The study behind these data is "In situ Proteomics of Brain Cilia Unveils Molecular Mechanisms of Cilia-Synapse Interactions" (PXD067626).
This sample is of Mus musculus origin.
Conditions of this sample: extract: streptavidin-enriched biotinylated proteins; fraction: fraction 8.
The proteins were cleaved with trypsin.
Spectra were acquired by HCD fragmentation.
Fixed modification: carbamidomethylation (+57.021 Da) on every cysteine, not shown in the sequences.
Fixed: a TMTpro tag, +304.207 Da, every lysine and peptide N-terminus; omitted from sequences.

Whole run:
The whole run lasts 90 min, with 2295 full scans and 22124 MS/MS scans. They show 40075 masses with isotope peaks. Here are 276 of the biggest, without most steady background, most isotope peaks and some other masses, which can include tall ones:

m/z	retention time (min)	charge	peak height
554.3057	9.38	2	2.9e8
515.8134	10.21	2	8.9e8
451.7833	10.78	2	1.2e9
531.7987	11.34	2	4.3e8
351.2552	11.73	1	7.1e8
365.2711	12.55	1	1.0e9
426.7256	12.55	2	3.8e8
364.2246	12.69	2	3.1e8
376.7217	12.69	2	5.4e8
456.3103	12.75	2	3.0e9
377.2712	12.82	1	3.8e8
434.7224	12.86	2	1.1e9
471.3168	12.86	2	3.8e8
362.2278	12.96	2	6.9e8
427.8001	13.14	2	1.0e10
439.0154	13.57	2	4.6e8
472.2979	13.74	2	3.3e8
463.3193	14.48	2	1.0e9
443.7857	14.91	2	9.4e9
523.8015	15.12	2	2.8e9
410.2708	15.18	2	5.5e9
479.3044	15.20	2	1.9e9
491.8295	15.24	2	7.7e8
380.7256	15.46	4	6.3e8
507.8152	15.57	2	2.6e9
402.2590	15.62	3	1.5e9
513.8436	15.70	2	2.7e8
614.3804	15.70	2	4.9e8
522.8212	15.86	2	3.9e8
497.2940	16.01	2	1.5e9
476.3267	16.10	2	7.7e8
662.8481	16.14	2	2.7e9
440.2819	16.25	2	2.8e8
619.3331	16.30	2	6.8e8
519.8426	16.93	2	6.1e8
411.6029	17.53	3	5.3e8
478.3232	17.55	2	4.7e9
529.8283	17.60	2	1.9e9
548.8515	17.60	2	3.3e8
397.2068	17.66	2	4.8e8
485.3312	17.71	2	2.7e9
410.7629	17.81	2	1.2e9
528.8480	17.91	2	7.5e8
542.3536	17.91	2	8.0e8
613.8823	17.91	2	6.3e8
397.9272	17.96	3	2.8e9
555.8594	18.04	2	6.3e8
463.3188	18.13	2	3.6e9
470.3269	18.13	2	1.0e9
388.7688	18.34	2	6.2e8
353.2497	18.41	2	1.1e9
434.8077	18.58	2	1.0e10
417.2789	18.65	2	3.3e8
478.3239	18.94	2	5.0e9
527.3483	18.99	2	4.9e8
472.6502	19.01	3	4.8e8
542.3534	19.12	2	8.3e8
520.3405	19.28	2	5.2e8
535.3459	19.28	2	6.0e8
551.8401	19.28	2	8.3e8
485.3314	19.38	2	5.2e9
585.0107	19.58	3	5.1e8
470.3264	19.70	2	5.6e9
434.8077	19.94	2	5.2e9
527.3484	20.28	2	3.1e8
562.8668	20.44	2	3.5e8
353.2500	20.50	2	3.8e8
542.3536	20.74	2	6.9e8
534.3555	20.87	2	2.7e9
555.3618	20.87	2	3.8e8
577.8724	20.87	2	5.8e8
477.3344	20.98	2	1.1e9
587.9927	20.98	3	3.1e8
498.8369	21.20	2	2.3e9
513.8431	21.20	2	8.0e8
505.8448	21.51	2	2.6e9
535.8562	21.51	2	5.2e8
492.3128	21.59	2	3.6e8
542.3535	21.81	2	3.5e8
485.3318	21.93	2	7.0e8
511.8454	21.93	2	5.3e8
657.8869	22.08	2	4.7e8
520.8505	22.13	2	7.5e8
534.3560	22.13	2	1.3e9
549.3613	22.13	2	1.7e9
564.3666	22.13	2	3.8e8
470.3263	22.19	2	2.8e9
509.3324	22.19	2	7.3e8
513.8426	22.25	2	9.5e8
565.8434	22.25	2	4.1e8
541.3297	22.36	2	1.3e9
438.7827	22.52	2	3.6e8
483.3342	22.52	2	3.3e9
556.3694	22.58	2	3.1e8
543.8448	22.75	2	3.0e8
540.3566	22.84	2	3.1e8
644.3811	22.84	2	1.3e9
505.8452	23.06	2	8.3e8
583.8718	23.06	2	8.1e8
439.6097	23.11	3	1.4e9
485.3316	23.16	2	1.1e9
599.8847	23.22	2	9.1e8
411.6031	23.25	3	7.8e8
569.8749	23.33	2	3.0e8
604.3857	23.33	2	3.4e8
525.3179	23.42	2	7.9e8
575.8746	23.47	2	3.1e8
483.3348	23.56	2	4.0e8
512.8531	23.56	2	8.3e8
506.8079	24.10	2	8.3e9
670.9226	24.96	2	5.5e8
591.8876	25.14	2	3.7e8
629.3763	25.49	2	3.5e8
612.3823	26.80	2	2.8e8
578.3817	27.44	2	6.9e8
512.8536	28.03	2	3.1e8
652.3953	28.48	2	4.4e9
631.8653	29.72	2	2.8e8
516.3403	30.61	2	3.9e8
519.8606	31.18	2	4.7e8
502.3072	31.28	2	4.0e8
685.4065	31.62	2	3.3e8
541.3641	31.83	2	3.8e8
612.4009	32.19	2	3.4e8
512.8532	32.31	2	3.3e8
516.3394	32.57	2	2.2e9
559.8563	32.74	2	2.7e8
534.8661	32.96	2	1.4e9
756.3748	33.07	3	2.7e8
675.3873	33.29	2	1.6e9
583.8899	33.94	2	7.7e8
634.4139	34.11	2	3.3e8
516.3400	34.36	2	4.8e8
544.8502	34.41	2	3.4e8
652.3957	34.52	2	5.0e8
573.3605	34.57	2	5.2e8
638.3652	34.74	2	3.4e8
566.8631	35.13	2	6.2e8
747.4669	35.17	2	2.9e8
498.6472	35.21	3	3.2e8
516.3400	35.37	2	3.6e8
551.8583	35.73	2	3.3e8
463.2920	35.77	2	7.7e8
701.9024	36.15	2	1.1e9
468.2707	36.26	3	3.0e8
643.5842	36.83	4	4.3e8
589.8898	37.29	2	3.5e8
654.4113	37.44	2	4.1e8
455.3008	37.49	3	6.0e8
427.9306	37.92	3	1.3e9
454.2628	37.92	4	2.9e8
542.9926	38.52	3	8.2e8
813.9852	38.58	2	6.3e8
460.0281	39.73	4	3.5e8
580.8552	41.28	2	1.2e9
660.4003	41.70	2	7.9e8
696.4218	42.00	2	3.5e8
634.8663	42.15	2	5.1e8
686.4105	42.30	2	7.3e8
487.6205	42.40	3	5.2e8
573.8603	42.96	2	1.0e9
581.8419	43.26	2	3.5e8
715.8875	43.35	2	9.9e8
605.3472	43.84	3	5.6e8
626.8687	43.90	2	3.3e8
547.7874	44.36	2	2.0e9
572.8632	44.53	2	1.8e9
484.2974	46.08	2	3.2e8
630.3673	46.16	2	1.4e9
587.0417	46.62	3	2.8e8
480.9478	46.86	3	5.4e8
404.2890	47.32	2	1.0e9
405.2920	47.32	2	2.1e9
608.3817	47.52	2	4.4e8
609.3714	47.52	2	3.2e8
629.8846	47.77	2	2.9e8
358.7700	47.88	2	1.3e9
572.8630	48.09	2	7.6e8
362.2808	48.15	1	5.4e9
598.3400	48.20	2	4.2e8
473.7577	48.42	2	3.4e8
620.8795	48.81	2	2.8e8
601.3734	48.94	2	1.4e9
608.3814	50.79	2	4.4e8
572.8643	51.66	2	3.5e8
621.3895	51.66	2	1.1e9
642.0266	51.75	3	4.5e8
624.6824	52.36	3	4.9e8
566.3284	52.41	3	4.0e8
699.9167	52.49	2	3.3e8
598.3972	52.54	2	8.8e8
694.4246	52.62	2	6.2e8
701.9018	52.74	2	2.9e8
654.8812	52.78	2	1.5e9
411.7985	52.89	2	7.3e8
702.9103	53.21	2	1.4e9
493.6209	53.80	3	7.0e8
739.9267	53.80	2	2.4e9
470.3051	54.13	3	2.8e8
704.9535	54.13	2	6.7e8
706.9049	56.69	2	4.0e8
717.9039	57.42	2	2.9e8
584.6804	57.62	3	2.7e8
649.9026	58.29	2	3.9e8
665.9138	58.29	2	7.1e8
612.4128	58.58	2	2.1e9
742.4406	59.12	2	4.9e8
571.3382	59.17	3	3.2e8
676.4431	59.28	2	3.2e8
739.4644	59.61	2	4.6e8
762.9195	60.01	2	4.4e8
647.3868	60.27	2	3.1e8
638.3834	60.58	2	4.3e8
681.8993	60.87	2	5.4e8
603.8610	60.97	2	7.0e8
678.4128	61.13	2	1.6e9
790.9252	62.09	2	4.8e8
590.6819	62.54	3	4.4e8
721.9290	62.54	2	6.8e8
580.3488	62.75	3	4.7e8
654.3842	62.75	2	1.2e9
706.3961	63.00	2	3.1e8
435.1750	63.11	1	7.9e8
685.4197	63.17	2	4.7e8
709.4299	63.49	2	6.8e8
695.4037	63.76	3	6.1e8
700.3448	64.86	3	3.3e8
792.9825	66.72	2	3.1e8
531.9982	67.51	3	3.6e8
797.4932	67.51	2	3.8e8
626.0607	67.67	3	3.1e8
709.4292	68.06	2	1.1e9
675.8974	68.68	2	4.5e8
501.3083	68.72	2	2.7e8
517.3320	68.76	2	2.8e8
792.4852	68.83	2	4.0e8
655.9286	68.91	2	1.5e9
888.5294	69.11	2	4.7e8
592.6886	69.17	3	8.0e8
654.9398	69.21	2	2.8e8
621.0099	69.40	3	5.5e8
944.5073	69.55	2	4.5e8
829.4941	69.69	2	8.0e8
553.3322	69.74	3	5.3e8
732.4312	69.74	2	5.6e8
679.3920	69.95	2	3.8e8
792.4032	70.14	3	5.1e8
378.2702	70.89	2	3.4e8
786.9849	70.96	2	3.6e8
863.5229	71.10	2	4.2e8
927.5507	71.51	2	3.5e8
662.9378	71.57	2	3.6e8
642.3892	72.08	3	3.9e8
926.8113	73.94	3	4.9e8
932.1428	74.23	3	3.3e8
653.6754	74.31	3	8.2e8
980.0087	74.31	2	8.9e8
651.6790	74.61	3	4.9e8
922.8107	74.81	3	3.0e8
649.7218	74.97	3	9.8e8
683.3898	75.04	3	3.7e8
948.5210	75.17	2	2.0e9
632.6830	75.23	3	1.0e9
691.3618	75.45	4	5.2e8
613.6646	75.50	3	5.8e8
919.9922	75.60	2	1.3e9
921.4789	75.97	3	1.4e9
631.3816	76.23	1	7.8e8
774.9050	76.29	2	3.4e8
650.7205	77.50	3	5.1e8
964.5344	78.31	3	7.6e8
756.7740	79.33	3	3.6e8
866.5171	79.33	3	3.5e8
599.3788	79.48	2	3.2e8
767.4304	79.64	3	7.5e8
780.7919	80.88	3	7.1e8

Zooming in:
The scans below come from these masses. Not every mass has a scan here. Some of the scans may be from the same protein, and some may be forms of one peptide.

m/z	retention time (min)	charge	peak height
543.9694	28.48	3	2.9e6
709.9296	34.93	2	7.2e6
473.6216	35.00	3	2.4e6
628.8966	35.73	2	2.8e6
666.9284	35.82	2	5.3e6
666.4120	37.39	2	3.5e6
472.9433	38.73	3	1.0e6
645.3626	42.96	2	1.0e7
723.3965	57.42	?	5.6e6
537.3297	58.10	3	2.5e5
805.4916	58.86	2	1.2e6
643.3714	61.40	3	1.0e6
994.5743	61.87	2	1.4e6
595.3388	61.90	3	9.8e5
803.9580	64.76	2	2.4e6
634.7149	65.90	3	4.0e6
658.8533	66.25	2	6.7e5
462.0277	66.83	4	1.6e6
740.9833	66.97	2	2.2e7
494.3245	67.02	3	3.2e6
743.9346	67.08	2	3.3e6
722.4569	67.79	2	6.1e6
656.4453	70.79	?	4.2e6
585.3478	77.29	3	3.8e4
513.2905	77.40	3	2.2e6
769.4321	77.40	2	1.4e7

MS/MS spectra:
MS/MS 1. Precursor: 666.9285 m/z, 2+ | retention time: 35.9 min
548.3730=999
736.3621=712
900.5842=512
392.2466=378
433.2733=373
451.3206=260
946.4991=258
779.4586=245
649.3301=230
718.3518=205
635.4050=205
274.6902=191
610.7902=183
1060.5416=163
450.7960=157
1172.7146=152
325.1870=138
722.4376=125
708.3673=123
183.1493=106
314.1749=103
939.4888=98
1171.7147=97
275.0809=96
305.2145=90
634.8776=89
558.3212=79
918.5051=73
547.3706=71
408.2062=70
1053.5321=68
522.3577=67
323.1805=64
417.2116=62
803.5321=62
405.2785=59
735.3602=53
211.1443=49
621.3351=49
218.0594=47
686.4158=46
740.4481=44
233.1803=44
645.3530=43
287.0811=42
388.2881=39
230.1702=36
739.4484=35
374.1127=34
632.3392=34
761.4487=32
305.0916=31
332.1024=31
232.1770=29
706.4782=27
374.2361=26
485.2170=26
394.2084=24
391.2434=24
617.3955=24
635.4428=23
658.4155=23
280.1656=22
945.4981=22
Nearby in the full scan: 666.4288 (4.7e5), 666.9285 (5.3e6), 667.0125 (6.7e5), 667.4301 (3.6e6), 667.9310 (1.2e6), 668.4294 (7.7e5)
Best hit: QPPAIAK - confident, 99%
Fragment matches:
451.3206 y1
522.3577 y2
635.4428 y3
706.4782 y4
803.5321 y5
900.5842 y6
450.7960 y6++
433.2733 b1
405.2785 a1
658.4155 precursor-NH3++
305.2145 intact tag

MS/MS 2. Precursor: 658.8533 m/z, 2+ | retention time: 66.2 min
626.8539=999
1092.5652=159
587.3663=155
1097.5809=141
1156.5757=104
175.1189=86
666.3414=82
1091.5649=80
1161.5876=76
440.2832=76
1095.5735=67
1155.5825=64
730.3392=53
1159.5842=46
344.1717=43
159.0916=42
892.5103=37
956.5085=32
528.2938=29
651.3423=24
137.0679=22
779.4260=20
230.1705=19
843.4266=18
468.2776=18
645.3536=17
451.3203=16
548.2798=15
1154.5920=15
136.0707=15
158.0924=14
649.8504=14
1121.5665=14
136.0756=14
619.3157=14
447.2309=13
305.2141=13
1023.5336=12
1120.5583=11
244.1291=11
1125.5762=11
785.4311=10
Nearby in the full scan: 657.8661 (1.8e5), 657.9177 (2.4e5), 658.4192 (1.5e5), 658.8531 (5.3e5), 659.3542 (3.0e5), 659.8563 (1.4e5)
Best hit: YM[+15.9949]DLLWR - confident, 99%
Fragment matches:
175.1189 y1
587.3663 y4
468.2776 b1
730.3392 b3
843.4266 b4
956.5085 b5
158.0924 y1-NH3
344.1717 y2-NH3
785.4311 y6-CH4SO
666.3414 b3-CH4SO
779.4260 b4-CH4SO
892.5103 b5-CH4SO
440.2832 a1
626.8539 precursor-CH4SO++
649.8504 precursor-H2O++
136.0756 imm Y
159.0916 imm W
305.2141 intact tag

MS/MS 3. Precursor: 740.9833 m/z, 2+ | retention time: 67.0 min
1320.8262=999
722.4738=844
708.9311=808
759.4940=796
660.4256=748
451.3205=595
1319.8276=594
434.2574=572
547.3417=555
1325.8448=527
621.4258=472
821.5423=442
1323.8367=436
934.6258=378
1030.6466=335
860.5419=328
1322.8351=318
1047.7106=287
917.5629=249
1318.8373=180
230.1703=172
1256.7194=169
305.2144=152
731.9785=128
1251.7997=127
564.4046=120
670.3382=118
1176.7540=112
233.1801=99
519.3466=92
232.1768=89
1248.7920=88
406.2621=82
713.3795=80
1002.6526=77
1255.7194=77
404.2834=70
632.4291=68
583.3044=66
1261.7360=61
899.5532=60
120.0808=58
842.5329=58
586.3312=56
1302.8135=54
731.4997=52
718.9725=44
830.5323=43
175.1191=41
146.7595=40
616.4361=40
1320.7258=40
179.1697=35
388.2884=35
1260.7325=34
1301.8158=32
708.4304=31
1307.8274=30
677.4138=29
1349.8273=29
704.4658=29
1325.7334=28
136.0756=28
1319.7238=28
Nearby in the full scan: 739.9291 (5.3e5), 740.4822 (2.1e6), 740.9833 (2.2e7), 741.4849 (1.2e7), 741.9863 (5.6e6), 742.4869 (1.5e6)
Best hit: EILVTGIK - confident, 99%
Fragment matches:
451.3205 y1
564.4046 y2
621.4258 y3
722.4738 y4
821.5423 y5
934.6258 y6
1047.7106 y7
434.2574 b1
547.3417 b2
660.4256 b3
759.4940 b4
860.5419 b5
917.5629 b6
1030.6466 b7
704.4658 y4-H2O
842.5329 b5-H2O
899.5532 b6-H2O
406.2621 a1
519.3466 a2
632.4291 a3
731.4997 a4
1002.6526 a7
731.9785 precursor-H2O++
305.2144 intact tag

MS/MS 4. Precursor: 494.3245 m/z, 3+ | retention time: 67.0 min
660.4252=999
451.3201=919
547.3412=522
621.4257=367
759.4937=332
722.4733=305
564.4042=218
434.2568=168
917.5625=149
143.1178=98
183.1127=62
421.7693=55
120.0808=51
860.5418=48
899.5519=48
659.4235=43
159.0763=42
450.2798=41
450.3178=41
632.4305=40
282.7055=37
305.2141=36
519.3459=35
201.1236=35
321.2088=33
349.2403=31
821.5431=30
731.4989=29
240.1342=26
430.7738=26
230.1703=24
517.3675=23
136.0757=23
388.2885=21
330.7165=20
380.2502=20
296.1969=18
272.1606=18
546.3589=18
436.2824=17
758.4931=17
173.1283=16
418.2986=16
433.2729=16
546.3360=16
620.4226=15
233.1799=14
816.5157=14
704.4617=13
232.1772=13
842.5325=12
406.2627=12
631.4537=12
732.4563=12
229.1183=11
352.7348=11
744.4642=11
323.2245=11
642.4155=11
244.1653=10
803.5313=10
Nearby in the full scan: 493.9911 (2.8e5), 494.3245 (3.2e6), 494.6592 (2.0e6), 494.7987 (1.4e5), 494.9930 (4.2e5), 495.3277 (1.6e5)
The same neutral mass as scan 3, at another charge and at about the same time. Shared peaks include scan 3's b4, b5, b6, y1, y2, y3, y4 and y5.
Best hit: EILVTGIK - confident, 99%
Fragment matches:
451.3201 y1
564.4042 y2
282.7055 y2++
621.4257 y3
722.4733 y4
821.5431 y5
434.2568 b1
547.3412 b2
660.4252 b3
759.4937 b4
860.5418 b5
917.5625 b6
704.4617 y4-H2O
352.7348 y4-H2O++
803.5313 y5-H2O
642.4155 b3-H2O
842.5325 b5-H2O
899.5519 b6-H2O
406.2627 a1
519.3459 a2
632.4305 a3
731.4989 a4
159.0763 int. TG
173.1283 int. VT-CO
183.1127 int. VT-H2O
201.1236 int. VT
272.1606 int. TGI
305.2141 intact tag

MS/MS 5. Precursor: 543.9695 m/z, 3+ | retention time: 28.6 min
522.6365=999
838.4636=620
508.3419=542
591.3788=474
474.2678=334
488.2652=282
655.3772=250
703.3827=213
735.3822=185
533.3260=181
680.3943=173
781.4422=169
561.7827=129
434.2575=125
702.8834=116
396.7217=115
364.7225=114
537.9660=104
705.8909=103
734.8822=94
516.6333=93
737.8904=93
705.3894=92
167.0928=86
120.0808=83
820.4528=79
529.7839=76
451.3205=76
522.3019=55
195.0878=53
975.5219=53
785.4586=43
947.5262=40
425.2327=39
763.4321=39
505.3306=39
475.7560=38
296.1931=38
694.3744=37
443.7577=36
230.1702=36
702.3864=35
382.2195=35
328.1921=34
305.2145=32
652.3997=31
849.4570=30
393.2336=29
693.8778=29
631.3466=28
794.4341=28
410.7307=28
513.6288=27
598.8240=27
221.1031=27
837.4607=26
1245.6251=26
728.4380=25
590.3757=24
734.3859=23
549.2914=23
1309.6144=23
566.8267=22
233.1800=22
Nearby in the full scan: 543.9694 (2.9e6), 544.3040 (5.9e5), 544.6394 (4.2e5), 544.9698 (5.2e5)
Best hit: EVFTGHM[+15.9949]GK - confident, 99%
Fragment matches:
451.3205 y1
508.3419 y2
655.3772 y3
328.1921 y3++
396.7217 y4++
849.4570 y5
425.2327 y5++
475.7560 y6++
549.2914 y7++
598.8240 y8++
434.2575 b1
533.3260 b2
680.3943 b3
781.4422 b4
838.4636 b5
975.5219 b6
488.2652 b6++
561.7827 b7++
591.3788 y3-CH4SO
296.1931 y3-CH4SO++
728.4380 y4-CH4SO
364.7225 y4-CH4SO++
785.4586 y5-CH4SO
393.2336 y5-CH4SO++
443.7577 y6-CH4SO++
566.8267 y8-CH4SO++
763.4321 b4-H2O
820.4528 b5-H2O
505.3306 a2
652.3997 a3
947.5262 a6
522.6365 precursor-CH4SO+++
537.9660 precursor-H2O+++
167.0928 int. GH-CO
195.0878 int. GH
120.0808 imm F
305.2145 intact tag

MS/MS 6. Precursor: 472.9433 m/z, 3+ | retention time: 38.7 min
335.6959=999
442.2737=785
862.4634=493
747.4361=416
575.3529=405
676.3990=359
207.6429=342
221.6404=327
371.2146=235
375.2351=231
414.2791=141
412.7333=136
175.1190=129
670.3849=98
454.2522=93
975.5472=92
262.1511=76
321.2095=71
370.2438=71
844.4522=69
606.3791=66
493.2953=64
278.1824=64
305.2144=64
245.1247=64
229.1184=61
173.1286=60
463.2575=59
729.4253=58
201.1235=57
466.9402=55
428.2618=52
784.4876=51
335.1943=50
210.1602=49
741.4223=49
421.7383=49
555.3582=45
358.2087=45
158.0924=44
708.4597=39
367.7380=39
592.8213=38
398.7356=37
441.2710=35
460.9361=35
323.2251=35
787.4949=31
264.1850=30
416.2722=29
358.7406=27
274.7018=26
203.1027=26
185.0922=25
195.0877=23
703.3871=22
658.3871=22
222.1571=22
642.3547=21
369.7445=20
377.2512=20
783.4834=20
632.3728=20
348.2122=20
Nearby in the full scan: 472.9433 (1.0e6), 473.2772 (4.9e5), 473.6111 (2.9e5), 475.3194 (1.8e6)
Best hit: HLDATTVLSR - confident, 99%
Fragment matches:
175.1190 y1
262.1511 y2
375.2351 y3
575.3529 y5
676.3990 y6
747.4361 y7
862.4634 y8
975.5472 y9
442.2737 b1
221.6404 b1++
555.3582 b2
278.1824 b2++
670.3849 b3
335.6959 b3++
741.4223 b4
371.2146 b4++
421.7383 b5++
158.0924 y1-NH3
245.1247 y2-NH3
358.2087 y3-NH3
658.3871 y6-H2O
729.4253 y7-H2O
844.4522 y8-H2O
412.7333 b5-H2O++
463.2575 b6-H2O++
414.2791 a1
466.9402 precursor-H2O+++
173.1286 int. TV-CO
185.0922 int. TT-H2O
201.1235 int. TV
203.1027 int. TT
229.1184 int. LD
305.2144 intact tag

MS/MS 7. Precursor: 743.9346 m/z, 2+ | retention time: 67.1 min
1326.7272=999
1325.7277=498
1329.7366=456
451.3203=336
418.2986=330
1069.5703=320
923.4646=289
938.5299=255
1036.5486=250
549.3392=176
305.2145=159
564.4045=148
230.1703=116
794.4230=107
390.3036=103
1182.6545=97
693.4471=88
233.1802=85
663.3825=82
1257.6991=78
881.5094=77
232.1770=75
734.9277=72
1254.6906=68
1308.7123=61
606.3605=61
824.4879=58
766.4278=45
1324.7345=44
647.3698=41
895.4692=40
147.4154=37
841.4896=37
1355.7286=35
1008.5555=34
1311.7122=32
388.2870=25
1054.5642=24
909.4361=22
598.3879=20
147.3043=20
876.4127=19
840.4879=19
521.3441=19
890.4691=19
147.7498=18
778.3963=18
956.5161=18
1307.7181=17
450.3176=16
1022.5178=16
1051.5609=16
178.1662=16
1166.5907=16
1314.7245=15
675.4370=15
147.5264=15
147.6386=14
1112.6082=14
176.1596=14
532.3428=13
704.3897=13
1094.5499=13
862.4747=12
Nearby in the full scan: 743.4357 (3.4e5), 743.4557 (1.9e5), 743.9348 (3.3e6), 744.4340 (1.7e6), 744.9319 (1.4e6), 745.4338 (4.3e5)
Best hit: LMGGMEIK - confident, 99%
Fragment matches:
451.3203 y1
564.4045 y2
693.4471 y3
824.4879 y4
881.5094 y5
938.5299 y6
1069.5703 y7
418.2986 b1
549.3392 b2
606.3605 b3
663.3825 b4
794.4230 b5
923.4646 b6
1036.5486 b7
675.4370 y3-H2O
1051.5609 y7-H2O
390.3036 a1
521.3441 a2
766.4278 a5
895.4692 a6
1008.5555 a7
734.9277 precursor-H2O++
305.2145 intact tag

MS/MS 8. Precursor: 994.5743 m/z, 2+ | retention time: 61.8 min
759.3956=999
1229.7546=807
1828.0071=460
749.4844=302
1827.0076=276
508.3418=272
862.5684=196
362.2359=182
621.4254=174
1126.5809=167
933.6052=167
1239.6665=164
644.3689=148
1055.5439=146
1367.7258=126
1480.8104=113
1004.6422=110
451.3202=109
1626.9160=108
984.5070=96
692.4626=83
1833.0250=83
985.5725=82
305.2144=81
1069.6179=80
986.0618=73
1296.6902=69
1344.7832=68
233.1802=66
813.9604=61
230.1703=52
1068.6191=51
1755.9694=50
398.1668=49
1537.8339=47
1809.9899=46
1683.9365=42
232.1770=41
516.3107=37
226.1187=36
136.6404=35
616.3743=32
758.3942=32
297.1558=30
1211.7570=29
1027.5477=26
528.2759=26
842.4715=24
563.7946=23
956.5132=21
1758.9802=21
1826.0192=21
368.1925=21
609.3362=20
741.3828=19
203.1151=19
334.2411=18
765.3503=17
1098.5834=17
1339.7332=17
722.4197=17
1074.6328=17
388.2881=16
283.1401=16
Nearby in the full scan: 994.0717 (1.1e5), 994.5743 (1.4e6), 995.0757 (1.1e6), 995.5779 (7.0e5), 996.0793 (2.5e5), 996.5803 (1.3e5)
Best hit: GPGQDPQAALGALGK - confident, 99%
Fragment matches:
451.3202 y1
508.3418 y2
621.4254 y3
692.4626 y4
749.4844 y5
862.5684 y6
933.6052 y7
1004.6422 y8
1229.7546 y10
1344.7832 y11
1626.9160 y14
813.9604 y14++
362.2359 b1
516.3107 b3
644.3689 b4
759.3956 b5
984.5070 b7
1055.5439 b8
1126.5809 b9
1239.6665 b10
1296.6902 b11
1367.7258 b12
1480.8104 b13
1537.8339 b14
741.3828 b5-H2O
334.2411 a1
616.3743 a4
956.5132 a7
1027.5477 a8
1098.5834 a9
1339.7332 a12
985.5725 precursor-H2O++
986.0618 precursor-NH3++
226.1187 int. PQ
283.1401 int. PGQ
297.1558 int. PQA
368.1925 int. PQAA
398.1668 int. PGQD
305.2144 intact tag

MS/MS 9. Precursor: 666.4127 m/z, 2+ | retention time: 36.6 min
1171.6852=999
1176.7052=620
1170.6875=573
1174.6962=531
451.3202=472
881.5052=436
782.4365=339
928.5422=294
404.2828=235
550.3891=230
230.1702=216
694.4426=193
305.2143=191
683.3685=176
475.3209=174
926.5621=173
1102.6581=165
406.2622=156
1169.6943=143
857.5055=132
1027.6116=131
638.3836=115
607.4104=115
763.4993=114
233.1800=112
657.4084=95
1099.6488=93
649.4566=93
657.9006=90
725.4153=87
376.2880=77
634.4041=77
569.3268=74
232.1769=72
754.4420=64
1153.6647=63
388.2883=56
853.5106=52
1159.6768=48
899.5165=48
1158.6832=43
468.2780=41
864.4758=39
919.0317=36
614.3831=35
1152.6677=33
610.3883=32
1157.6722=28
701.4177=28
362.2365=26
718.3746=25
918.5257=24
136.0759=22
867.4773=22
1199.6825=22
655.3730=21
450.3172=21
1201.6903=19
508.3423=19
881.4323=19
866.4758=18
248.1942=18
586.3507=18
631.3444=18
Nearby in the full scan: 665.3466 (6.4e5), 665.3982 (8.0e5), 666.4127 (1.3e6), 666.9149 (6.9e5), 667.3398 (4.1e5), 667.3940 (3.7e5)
Best hit: VAYSGVK - confident, 99%
Fragment matches:
451.3202 y1
550.3891 y2
607.4104 y3
694.4426 y4
857.5055 y5
928.5422 y6
404.2828 b1
475.3209 b2
638.3836 b3
725.4153 b4
782.4365 b5
881.5052 b6
376.2880 a1
610.3883 a3
754.4420 a5
853.5106 a6
657.4084 precursor-H2O++
657.9006 precursor-NH3++
136.0759 imm Y
305.2143 intact tag

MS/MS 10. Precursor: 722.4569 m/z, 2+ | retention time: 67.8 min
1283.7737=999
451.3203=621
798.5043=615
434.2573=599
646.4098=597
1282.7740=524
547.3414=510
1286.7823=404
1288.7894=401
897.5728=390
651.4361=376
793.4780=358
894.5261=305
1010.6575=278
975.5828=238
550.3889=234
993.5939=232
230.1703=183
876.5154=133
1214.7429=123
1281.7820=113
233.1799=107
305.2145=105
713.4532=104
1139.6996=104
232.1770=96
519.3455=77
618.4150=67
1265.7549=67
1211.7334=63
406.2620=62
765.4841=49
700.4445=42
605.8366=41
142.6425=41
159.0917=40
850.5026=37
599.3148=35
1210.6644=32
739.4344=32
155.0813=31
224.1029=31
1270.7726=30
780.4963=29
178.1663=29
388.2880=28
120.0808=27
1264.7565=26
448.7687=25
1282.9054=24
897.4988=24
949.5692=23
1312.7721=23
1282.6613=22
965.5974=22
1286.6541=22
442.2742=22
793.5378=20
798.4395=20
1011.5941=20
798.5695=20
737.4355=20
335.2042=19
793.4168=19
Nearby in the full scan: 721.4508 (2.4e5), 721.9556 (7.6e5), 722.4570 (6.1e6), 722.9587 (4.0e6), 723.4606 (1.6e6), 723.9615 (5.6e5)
Best hit: EIVFTVK - confident, 99%
Fragment matches:
451.3203 y1
550.3889 y2
651.4361 y3
798.5043 y4
897.5728 y5
1010.6575 y6
434.2573 b1
547.3414 b2
646.4098 b3
793.4780 b4
894.5261 b5
993.5939 b6
780.4963 y4-H2O
876.5154 b5-H2O
975.5828 b6-H2O
406.2620 a1
519.3455 a2
618.4150 a3
765.4841 a4
965.5974 a6
713.4532 precursor-H2O++
120.0808 imm F
305.2145 intact tag

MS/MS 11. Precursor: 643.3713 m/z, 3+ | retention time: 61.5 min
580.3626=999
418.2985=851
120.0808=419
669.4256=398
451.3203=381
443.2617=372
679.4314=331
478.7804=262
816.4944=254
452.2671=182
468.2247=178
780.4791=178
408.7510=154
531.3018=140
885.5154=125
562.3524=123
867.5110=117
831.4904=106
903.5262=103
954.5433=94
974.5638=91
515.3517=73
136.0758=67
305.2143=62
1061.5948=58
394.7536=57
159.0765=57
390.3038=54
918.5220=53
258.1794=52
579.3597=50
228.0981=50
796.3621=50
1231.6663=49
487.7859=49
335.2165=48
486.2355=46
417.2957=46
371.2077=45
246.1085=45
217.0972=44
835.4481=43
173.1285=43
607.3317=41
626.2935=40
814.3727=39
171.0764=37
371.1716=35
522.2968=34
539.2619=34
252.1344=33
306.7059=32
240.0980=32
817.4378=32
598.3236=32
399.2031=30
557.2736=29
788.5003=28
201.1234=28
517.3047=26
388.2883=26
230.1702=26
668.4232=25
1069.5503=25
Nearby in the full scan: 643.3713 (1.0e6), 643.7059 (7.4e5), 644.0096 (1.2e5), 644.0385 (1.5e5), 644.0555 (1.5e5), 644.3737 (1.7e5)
Best hit: LPPGFSASSTVEK - confident, 99%
Fragment matches:
451.3203 y1
580.3626 y2
679.4314 y3
780.4791 y4
867.5110 y5
954.5433 y6
418.2985 b1
515.3517 b2
669.4256 b4
816.4944 b5
903.5262 b6
974.5638 b7
1061.5948 b8
562.3524 y2-H2O
885.5154 b6-H2O
1231.6663 b10-H2O
390.3038 a1
788.5003 a5
159.0765 int. SA
173.1285 int. TV-CO
201.1234 int. TV
228.0981 int. SAS-H2O
246.1085 int. SAS
252.1344 int. PPG
399.2031 int. PPGF
486.2355 int. PPGFS
557.2736 int. PPGFSA
120.0808 imm F
305.2143 intact tag

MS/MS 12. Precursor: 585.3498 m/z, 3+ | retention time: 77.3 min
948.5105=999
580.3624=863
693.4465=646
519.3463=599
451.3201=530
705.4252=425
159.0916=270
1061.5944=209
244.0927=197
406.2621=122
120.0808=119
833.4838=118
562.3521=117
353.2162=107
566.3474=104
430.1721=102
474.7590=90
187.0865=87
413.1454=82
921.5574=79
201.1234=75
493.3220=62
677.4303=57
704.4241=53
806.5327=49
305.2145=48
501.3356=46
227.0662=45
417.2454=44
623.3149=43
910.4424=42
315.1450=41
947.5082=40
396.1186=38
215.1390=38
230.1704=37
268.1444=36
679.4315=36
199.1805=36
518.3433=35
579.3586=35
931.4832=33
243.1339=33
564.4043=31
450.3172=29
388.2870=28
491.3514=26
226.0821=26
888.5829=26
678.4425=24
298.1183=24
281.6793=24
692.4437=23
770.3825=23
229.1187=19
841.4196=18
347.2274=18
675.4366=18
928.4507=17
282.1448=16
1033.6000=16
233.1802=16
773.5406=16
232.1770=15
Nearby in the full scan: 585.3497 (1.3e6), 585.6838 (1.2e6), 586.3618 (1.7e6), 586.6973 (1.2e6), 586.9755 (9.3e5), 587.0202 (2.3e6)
Best hit: TLWQDIIEK - confident, 99%
Fragment matches:
451.3201 y1
580.3624 y2
693.4465 y3
347.2274 y3++
806.5327 y4
921.5574 y5
406.2621 b1
519.3463 b2
705.4252 b3
833.4838 b4
948.5105 b5
1061.5944 b6
562.3521 y2-H2O
281.6793 y2-H2O++
675.4366 y3-H2O
501.3356 b2-H2O
931.4832 b5-NH3
491.3514 a2
677.4303 a3
1033.6000 a6
201.1234 int. DI-CO
215.1390 int. IE-CO
229.1187 int. DI
243.1339 int. IE
244.0927 int. QD
315.1450 int. WQ
430.1721 int. WQD
159.0916 imm W
305.2145 intact tag

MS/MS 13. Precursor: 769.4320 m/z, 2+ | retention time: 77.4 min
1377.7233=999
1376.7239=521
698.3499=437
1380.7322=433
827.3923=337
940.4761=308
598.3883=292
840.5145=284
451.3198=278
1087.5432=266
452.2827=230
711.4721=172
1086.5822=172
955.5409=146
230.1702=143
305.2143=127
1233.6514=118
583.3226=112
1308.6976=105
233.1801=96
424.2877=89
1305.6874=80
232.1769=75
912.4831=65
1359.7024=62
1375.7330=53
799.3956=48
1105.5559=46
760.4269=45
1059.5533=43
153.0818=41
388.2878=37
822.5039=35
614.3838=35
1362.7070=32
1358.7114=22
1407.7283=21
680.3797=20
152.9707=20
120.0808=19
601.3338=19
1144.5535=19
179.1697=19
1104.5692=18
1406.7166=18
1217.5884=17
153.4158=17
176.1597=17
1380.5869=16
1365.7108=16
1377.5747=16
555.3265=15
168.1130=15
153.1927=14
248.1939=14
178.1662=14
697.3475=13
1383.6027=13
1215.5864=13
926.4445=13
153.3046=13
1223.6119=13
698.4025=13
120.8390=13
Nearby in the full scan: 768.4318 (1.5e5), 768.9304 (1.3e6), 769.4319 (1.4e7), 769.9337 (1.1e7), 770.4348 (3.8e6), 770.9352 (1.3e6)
Best hit: FMDELFK - confident, 99%
Fragment matches:
451.3198 y1
598.3883 y2
711.4721 y3
840.5145 y4
955.5409 y5
1086.5822 y6
452.2827 b1
583.3226 b2
698.3499 b3
827.3923 b4
940.4761 b5
1087.5432 b6
822.5039 y4-H2O
424.2877 a1
555.3265 a2
799.3956 a4
912.4831 a5
1059.5533 a6
760.4269 precursor-H2O++
120.0808 imm F
305.2143 intact tag

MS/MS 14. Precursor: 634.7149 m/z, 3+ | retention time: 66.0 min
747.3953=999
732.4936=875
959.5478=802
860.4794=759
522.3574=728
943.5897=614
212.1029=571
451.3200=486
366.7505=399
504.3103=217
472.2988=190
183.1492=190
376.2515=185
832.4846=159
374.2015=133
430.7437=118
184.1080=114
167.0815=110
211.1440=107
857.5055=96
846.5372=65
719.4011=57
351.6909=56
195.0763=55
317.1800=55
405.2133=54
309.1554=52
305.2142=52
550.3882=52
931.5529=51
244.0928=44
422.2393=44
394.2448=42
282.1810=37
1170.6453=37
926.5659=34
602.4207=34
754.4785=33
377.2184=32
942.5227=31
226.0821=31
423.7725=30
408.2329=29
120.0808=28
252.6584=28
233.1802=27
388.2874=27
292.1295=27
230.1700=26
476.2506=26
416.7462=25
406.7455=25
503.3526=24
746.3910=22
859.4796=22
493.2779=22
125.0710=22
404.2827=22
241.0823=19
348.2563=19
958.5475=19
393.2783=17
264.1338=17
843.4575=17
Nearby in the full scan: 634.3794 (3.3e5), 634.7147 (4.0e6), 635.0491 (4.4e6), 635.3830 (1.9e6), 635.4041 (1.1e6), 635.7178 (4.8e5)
Best hit: AQENIVPNPLAK - confident, 99%
Fragment matches:
451.3200 y1
522.3574 y2
732.4936 y4
366.7505 y4++
846.5372 y5
423.7725 y5++
943.5897 y6
472.2988 y6++
376.2515 b1
504.3103 b2
747.3953 b4
860.4794 b5
959.5478 b6
1170.6453 b8
926.5659 y6-NH3
843.4575 b5-NH3
942.5227 b6-NH3
348.2563 a1
719.4011 a4
832.4846 a5
931.5529 a6
183.1492 int. PL-CO
184.1080 int. PN-CO
211.1440 int. PL
212.1029 int. PN
226.0821 int. EN-H2O
244.0928 int. EN
282.1810 int. PLA
309.1554 int. PNP
422.2393 int. PNPL
493.2779 int. PNPLA
305.2142 intact tag

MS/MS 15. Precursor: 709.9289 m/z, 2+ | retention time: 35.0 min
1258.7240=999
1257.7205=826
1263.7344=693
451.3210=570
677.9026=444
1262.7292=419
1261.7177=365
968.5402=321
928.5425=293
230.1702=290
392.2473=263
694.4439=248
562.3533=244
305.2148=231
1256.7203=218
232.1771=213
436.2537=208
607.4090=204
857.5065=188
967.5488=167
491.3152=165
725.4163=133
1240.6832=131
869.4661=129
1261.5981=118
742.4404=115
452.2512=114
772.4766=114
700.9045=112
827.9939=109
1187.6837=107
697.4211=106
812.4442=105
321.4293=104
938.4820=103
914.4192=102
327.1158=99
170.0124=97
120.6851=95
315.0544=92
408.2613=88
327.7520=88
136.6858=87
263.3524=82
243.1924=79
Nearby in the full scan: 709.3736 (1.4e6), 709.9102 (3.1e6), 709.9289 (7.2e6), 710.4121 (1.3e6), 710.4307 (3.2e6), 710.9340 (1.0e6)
Relative to scan 9, the neutral mass is about 87.03 Da heavier. Shared peaks include that scan's y1, y3, y4, y5 and y6. Shifted by that mass: scan 9's b1 to 491.3152 (b2 here), b2 to 562.3533 (b3 here), b3 to 725.4163 (b4 here), b4 to 812.4442 (b5 here), b5 to 869.4661 (b6 here).
Best hit: SVAYSGVK - confident, 99%
Fragment matches:
451.3210 y1
607.4090 y3
694.4439 y4
857.5065 y5
928.5425 y6
392.2473 b1
491.3152 b2
562.3533 b3
725.4163 b4
812.4442 b5
869.4661 b6
968.5402 b7
697.4211 a4
305.2148 intact tag

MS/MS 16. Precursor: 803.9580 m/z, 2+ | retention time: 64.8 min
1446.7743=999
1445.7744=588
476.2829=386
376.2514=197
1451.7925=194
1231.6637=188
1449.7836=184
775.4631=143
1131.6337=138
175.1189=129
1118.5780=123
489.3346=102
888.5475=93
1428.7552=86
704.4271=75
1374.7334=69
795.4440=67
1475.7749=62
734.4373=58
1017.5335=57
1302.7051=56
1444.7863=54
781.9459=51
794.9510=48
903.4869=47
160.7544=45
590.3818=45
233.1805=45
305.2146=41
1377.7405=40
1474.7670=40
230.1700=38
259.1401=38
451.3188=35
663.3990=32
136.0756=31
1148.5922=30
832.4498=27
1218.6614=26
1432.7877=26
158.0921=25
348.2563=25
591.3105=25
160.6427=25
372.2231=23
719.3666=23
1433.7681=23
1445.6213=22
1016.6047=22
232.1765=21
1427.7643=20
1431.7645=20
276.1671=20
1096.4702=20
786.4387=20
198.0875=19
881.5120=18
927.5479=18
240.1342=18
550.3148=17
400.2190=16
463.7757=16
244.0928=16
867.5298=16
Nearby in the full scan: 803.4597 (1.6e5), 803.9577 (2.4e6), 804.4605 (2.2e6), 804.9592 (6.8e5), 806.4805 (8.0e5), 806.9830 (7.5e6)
Best hit: ALTNAIQDSLTR - confident, 99%
Fragment matches:
175.1189 y1
276.1671 y2
476.2829 y4
591.3105 y5
719.3666 y6
832.4498 y7
903.4869 y8
1017.5335 y9
1118.5780 y10
1231.6637 y11
376.2514 b1
489.3346 b2
590.3818 b3
704.4271 b4
775.4631 b5
888.5475 b6
1016.6047 b7
1131.6337 b8
1218.6614 b9
1432.7877 b11
158.0921 y1-NH3
259.1401 y2-NH3
372.2231 y3-NH3
348.2563 a1
794.9510 precursor-H2O++
795.4440 precursor-NH3++
244.0928 int. QD
400.2190 int. LTNA
305.2146 intact tag

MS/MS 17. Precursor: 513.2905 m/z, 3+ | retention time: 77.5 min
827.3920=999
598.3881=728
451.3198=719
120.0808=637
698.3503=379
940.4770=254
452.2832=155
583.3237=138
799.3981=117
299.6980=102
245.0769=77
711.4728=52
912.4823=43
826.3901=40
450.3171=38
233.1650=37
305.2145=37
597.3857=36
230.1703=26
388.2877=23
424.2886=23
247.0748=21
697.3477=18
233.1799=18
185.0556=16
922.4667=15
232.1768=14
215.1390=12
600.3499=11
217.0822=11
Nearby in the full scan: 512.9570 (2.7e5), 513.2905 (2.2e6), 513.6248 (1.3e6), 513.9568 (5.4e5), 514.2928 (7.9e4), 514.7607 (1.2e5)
Same neutral mass as scan 13, in a different charge state and at about the same time. Recurring here: that scan's b1, b2, b3, b4, b5, y1, y2 and y3.
Best hit: FMDELFK - confident, 99%
Fragment matches:
451.3198 y1
598.3881 y2
299.6980 y2++
711.4728 y3
452.2832 b1
583.3237 b2
698.3503 b3
827.3920 b4
940.4770 b5
922.4667 b5-H2O
424.2886 a1
799.3981 a4
912.4823 a5
217.0822 int. DE-CO
245.0769 int. DE
247.0748 int. MD
120.0808 imm F
305.2145 intact tag

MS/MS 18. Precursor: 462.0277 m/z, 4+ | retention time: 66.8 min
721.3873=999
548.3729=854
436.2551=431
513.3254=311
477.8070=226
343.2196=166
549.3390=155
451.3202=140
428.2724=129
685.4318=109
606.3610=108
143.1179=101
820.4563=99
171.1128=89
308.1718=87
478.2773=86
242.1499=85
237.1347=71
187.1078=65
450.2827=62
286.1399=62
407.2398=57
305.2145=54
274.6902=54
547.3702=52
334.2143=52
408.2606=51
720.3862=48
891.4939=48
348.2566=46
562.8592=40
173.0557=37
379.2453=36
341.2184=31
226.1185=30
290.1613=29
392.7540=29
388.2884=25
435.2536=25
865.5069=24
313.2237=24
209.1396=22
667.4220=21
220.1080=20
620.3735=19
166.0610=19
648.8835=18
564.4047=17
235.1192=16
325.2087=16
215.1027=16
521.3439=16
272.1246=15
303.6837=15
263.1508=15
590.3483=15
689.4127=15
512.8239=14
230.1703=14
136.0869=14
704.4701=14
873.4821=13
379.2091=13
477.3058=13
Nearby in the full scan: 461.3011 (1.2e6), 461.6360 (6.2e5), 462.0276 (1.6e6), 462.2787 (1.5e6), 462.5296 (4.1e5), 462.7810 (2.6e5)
Best hit: MLGDVAVAVHPK - confident, 99%
Fragment matches:
451.3202 y1
548.3729 y2
274.6902 y2++
685.4318 y3
343.2196 y3++
392.7540 y4++
428.2724 y5++
477.8070 y6++
513.3254 y7++
562.8592 y8++
620.3735 y9++
648.8835 y10++
436.2551 b1
549.3390 b2
606.3610 b3
721.3873 b4
820.4563 b5
891.4939 b6
667.4220 y3-H2O
873.4821 b6-H2O
408.2606 a1
521.3439 a2
143.1179 int. LG-CO
171.1128 int. LG
173.0557 int. GD
187.1078 int. DV-CO
209.1396 int. VH-CO
215.1027 int. DV
235.1192 int. HP
237.1347 int. VH
242.1499 int. AVA
272.1246 int. GDV
286.1399 int. LGD
308.1718 int. AVH
341.2184 int. VAVA
407.2398 int. VAVH
305.2145 intact tag

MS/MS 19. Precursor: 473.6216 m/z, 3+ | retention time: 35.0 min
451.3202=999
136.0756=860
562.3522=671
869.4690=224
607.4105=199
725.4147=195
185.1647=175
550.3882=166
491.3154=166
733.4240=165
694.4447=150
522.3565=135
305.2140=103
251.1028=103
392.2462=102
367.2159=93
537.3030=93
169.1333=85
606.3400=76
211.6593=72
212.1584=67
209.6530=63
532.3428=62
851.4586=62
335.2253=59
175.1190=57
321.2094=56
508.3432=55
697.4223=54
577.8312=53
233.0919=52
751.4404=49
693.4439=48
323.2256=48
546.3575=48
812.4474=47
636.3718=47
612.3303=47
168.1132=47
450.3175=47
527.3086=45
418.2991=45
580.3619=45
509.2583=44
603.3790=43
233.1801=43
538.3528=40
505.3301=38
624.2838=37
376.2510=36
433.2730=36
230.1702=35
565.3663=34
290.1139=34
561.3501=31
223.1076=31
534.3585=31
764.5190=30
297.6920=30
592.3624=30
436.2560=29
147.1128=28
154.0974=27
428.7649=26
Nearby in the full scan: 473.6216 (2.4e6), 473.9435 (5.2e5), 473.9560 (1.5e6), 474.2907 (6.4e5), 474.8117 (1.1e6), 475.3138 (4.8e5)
The same neutral mass as scan 15, at another charge and at about the same time. Recurring here: that scan's b2, b3, b4, b5, b6, y1, y3 and y4.
Best hit: SVAYSGVK - confident, 99%
Fragment matches:
451.3202 y1
550.3882 y2
607.4105 y3
694.4447 y4
392.2462 b1
491.3154 b2
562.3522 b3
725.4147 b4
812.4474 b5
869.4690 b6
851.4586 b6-H2O
534.3585 a3
697.4223 a4
223.1076 int. YS-CO
233.0919 int. YS-H2O
251.1028 int. YS
136.0756 imm Y
305.2140 intact tag

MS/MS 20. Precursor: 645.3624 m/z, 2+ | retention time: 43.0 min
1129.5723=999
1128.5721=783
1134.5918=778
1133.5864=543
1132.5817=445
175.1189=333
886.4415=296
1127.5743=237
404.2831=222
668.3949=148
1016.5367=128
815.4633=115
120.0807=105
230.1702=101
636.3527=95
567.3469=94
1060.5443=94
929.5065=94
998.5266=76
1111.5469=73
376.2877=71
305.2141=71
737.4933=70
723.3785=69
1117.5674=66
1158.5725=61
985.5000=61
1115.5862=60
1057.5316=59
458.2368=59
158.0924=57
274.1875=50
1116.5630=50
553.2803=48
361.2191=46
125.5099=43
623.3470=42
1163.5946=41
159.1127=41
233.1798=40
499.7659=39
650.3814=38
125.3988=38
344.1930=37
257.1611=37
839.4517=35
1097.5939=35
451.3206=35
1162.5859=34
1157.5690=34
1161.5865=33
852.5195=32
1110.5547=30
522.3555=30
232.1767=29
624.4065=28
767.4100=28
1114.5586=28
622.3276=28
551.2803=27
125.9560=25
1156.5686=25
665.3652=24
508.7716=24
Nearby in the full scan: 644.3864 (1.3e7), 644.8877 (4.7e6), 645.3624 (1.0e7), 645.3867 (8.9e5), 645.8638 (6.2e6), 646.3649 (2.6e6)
Best hit: VYTFNSVR - confident, 99%
Fragment matches:
175.1189 y1
274.1875 y2
361.2191 y3
622.3276 y5
723.3785 y6
886.4415 y7
404.2831 b1
567.3469 b2
668.3949 b3
815.4633 b4
929.5065 b5
1016.5367 b6
158.0924 y1-NH3
257.1611 y2-NH3
344.1930 y3-NH3
458.2368 y4-NH3
650.3814 b3-H2O
998.5266 b6-H2O
1097.5939 b7-H2O
376.2877 a1
636.3527 precursor-H2O++
120.0807 imm F
305.2141 intact tag

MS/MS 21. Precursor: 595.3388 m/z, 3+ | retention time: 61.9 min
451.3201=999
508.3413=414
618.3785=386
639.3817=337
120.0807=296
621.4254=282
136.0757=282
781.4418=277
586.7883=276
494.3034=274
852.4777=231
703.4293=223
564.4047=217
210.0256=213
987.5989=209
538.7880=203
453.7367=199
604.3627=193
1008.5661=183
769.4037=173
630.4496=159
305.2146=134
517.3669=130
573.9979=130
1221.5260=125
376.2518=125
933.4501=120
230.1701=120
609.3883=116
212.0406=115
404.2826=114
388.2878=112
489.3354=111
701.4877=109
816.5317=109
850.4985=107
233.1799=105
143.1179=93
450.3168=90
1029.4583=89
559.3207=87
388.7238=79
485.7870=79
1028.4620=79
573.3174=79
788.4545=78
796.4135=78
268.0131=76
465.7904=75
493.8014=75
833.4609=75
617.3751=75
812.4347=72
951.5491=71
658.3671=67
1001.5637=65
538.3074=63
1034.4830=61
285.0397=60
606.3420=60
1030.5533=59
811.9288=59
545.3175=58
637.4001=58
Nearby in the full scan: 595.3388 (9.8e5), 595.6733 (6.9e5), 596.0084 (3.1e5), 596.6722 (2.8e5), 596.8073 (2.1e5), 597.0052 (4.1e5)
Best hit: VAEVFTGHMGK - confident, 99%
Fragment matches:
451.3201 y1
508.3413 y2
639.3817 y3
388.7238 y4++
833.4609 y5
404.2826 b1
604.3627 b3
703.4293 b4
850.4985 b5
951.5491 b6
1008.5661 b7
573.3174 b8++
120.0807 imm F
305.2146 intact tag

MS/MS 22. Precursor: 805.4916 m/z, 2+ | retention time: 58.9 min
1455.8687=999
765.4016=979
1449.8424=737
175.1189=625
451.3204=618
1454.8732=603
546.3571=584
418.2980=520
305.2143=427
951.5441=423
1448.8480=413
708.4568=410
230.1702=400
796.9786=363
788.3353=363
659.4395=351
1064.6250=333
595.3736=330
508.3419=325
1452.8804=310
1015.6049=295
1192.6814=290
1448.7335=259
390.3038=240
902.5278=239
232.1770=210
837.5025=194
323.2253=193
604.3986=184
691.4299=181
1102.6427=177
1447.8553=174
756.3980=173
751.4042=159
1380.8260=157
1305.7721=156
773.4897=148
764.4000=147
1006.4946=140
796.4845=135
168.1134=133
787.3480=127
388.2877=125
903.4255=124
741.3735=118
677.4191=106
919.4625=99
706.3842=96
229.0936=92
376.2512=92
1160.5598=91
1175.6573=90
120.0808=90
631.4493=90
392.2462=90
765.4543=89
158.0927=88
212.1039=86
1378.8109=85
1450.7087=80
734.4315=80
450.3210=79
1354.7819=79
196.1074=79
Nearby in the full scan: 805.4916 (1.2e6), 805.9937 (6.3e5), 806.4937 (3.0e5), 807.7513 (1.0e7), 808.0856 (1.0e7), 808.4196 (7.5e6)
Best hit: LQINELSGK - confident, 99%
Fragment matches:
451.3204 y1
508.3419 y2
595.3736 y3
708.4568 y4
837.5025 y5
951.5441 y6
1064.6250 y7
1192.6814 y8
418.2980 b1
546.3571 b2
659.4395 b3
773.4897 b4
902.5278 b5
1015.6049 b6
1102.6427 b7
691.4299 y4-NH3
1175.6573 y8-NH3
390.3038 a1
631.4493 a3
796.4845 precursor-H2O++
796.9786 precursor-NH3++
305.2143 intact tag

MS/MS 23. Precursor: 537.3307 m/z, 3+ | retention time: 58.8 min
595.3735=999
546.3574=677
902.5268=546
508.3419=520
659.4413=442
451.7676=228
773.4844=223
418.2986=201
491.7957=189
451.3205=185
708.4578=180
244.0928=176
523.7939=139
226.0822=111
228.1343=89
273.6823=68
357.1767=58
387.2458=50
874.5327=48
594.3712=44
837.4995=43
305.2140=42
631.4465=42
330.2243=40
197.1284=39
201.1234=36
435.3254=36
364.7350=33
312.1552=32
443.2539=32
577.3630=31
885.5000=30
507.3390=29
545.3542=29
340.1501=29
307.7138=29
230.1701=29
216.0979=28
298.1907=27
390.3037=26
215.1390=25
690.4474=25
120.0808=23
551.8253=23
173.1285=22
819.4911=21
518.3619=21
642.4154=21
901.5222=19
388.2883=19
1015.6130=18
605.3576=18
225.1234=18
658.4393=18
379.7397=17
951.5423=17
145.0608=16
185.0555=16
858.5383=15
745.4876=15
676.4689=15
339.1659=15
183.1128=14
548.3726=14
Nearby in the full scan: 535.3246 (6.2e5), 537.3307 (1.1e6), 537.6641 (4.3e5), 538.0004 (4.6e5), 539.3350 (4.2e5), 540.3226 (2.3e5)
Same neutral mass as scan 22, in a different charge state and at about the same time. Shared peaks include scan 22's b5, b6, y1, y2, y3, y4, y5 and y6.
Best hit: LQINELSGK - confident, 99%
Fragment matches:
451.3205 y1
508.3419 y2
595.3735 y3
298.1907 y3++
708.4578 y4
837.4995 y5
951.5423 y6
418.2986 b1
546.3574 b2
659.4413 b3
773.4844 b4
902.5268 b5
1015.6130 b6
577.3630 y3-H2O
690.4474 y4-H2O
819.4911 y5-H2O
642.4154 b3-NH3
885.5000 b5-NH3
390.3037 a1
518.3619 a2
631.4465 a3
745.4876 a4
874.5327 a5
145.0608 int. SG
173.1285 int. LS-CO
183.1128 int. LS-H2O
201.1234 int. LS
216.0979 int. NE-CO
226.0822 int. NE-H2O
228.1343 int. IN
244.0928 int. NE
339.1659 int. INE-H2O
357.1767 int. INE
305.2140 intact tag

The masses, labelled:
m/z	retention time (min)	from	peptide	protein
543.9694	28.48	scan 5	EVFTGHM[+15.9949]GK	Atp5f1b
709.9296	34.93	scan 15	SVAYSGVK	Atp2b1
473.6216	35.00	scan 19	SVAYSGVK	Atp2b1
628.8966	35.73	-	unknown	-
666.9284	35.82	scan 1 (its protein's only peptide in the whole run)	QPPAIAK	Dop1a (rests on one peptide)
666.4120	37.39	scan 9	VAYSGVK	Atp2b1
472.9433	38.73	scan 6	HLDATTVLSR	Atp5f1b
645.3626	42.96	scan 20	VYTFNSVR	Atp2b1 (or a close relative)
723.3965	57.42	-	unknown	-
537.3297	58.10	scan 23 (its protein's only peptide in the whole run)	LQINELSGK	Mtcl3 (rests on one peptide)
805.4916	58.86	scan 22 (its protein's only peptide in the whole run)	LQINELSGK	Mtcl3 (rests on one peptide)
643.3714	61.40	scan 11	LPPGFSASSTVEK	Nup155
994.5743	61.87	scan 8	GPGQDPQAALGALGK	Vars1
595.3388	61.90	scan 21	VAEVFTGHMGK	Atp5f1b
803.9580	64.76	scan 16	ALTNAIQDSLTR	Vars1
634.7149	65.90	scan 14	AQENIVPNPLAK	Oscp1
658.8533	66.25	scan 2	YM[+15.9949]DLLWR	Nup155
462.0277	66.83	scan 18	MLGDVAVAVHPK	Vars1
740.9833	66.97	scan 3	EILVTGIK	Atp5f1b
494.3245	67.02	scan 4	EILVTGIK	Atp5f1b
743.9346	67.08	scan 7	LMGGMEIK	Oscp1
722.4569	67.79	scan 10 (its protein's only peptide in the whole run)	EIVFTVK	Sc5d (rests on one peptide)
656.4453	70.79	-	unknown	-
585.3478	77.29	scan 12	TLWQDIIEK	Nup155
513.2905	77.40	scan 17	FMDELFK	Oscp1
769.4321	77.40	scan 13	FMDELFK	Oscp1

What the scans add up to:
- Scans 2, 11 and 12: 3 peptides of Nuclear pore complex protein Nup155 (Nup155, Q99P88). These scans cover residues 392-404, 1077-1083 and 1219-1227 of its 1391 residues.
- Scans 3, 4, 5, 6 and 21: 4 peptides of ATP synthase F(1) complex catalytic subunit beta, mitochondrial (Atp5f1b, P56480). These scans cover residues 181-188, 378-387 and 470-480 of its 529 residues.
- Scans 7, 13, 14 and 17: 3 peptides of Protein OSCP1 (Oscp1, Q8BHW2). These scans cover residues 51-57, 272-283 and 292-299 of its 379 residues.
- Scans 8, 16 and 18: 3 peptides of Valine--tRNA ligase (Vars1, Q9Z1Q9). These scans cover residues 123-137, 354-365 and 540-551 of its 1263 residues.
- Scans 9, 15, 19 and 20: 3 peptides of Plasma membrane calcium-transporting ATPase 1 (Atp2b1, G5E829). These scans cover residues 8-15 and 575-582 of its 1220 residues. 1 of the peptides could also come from a close relative.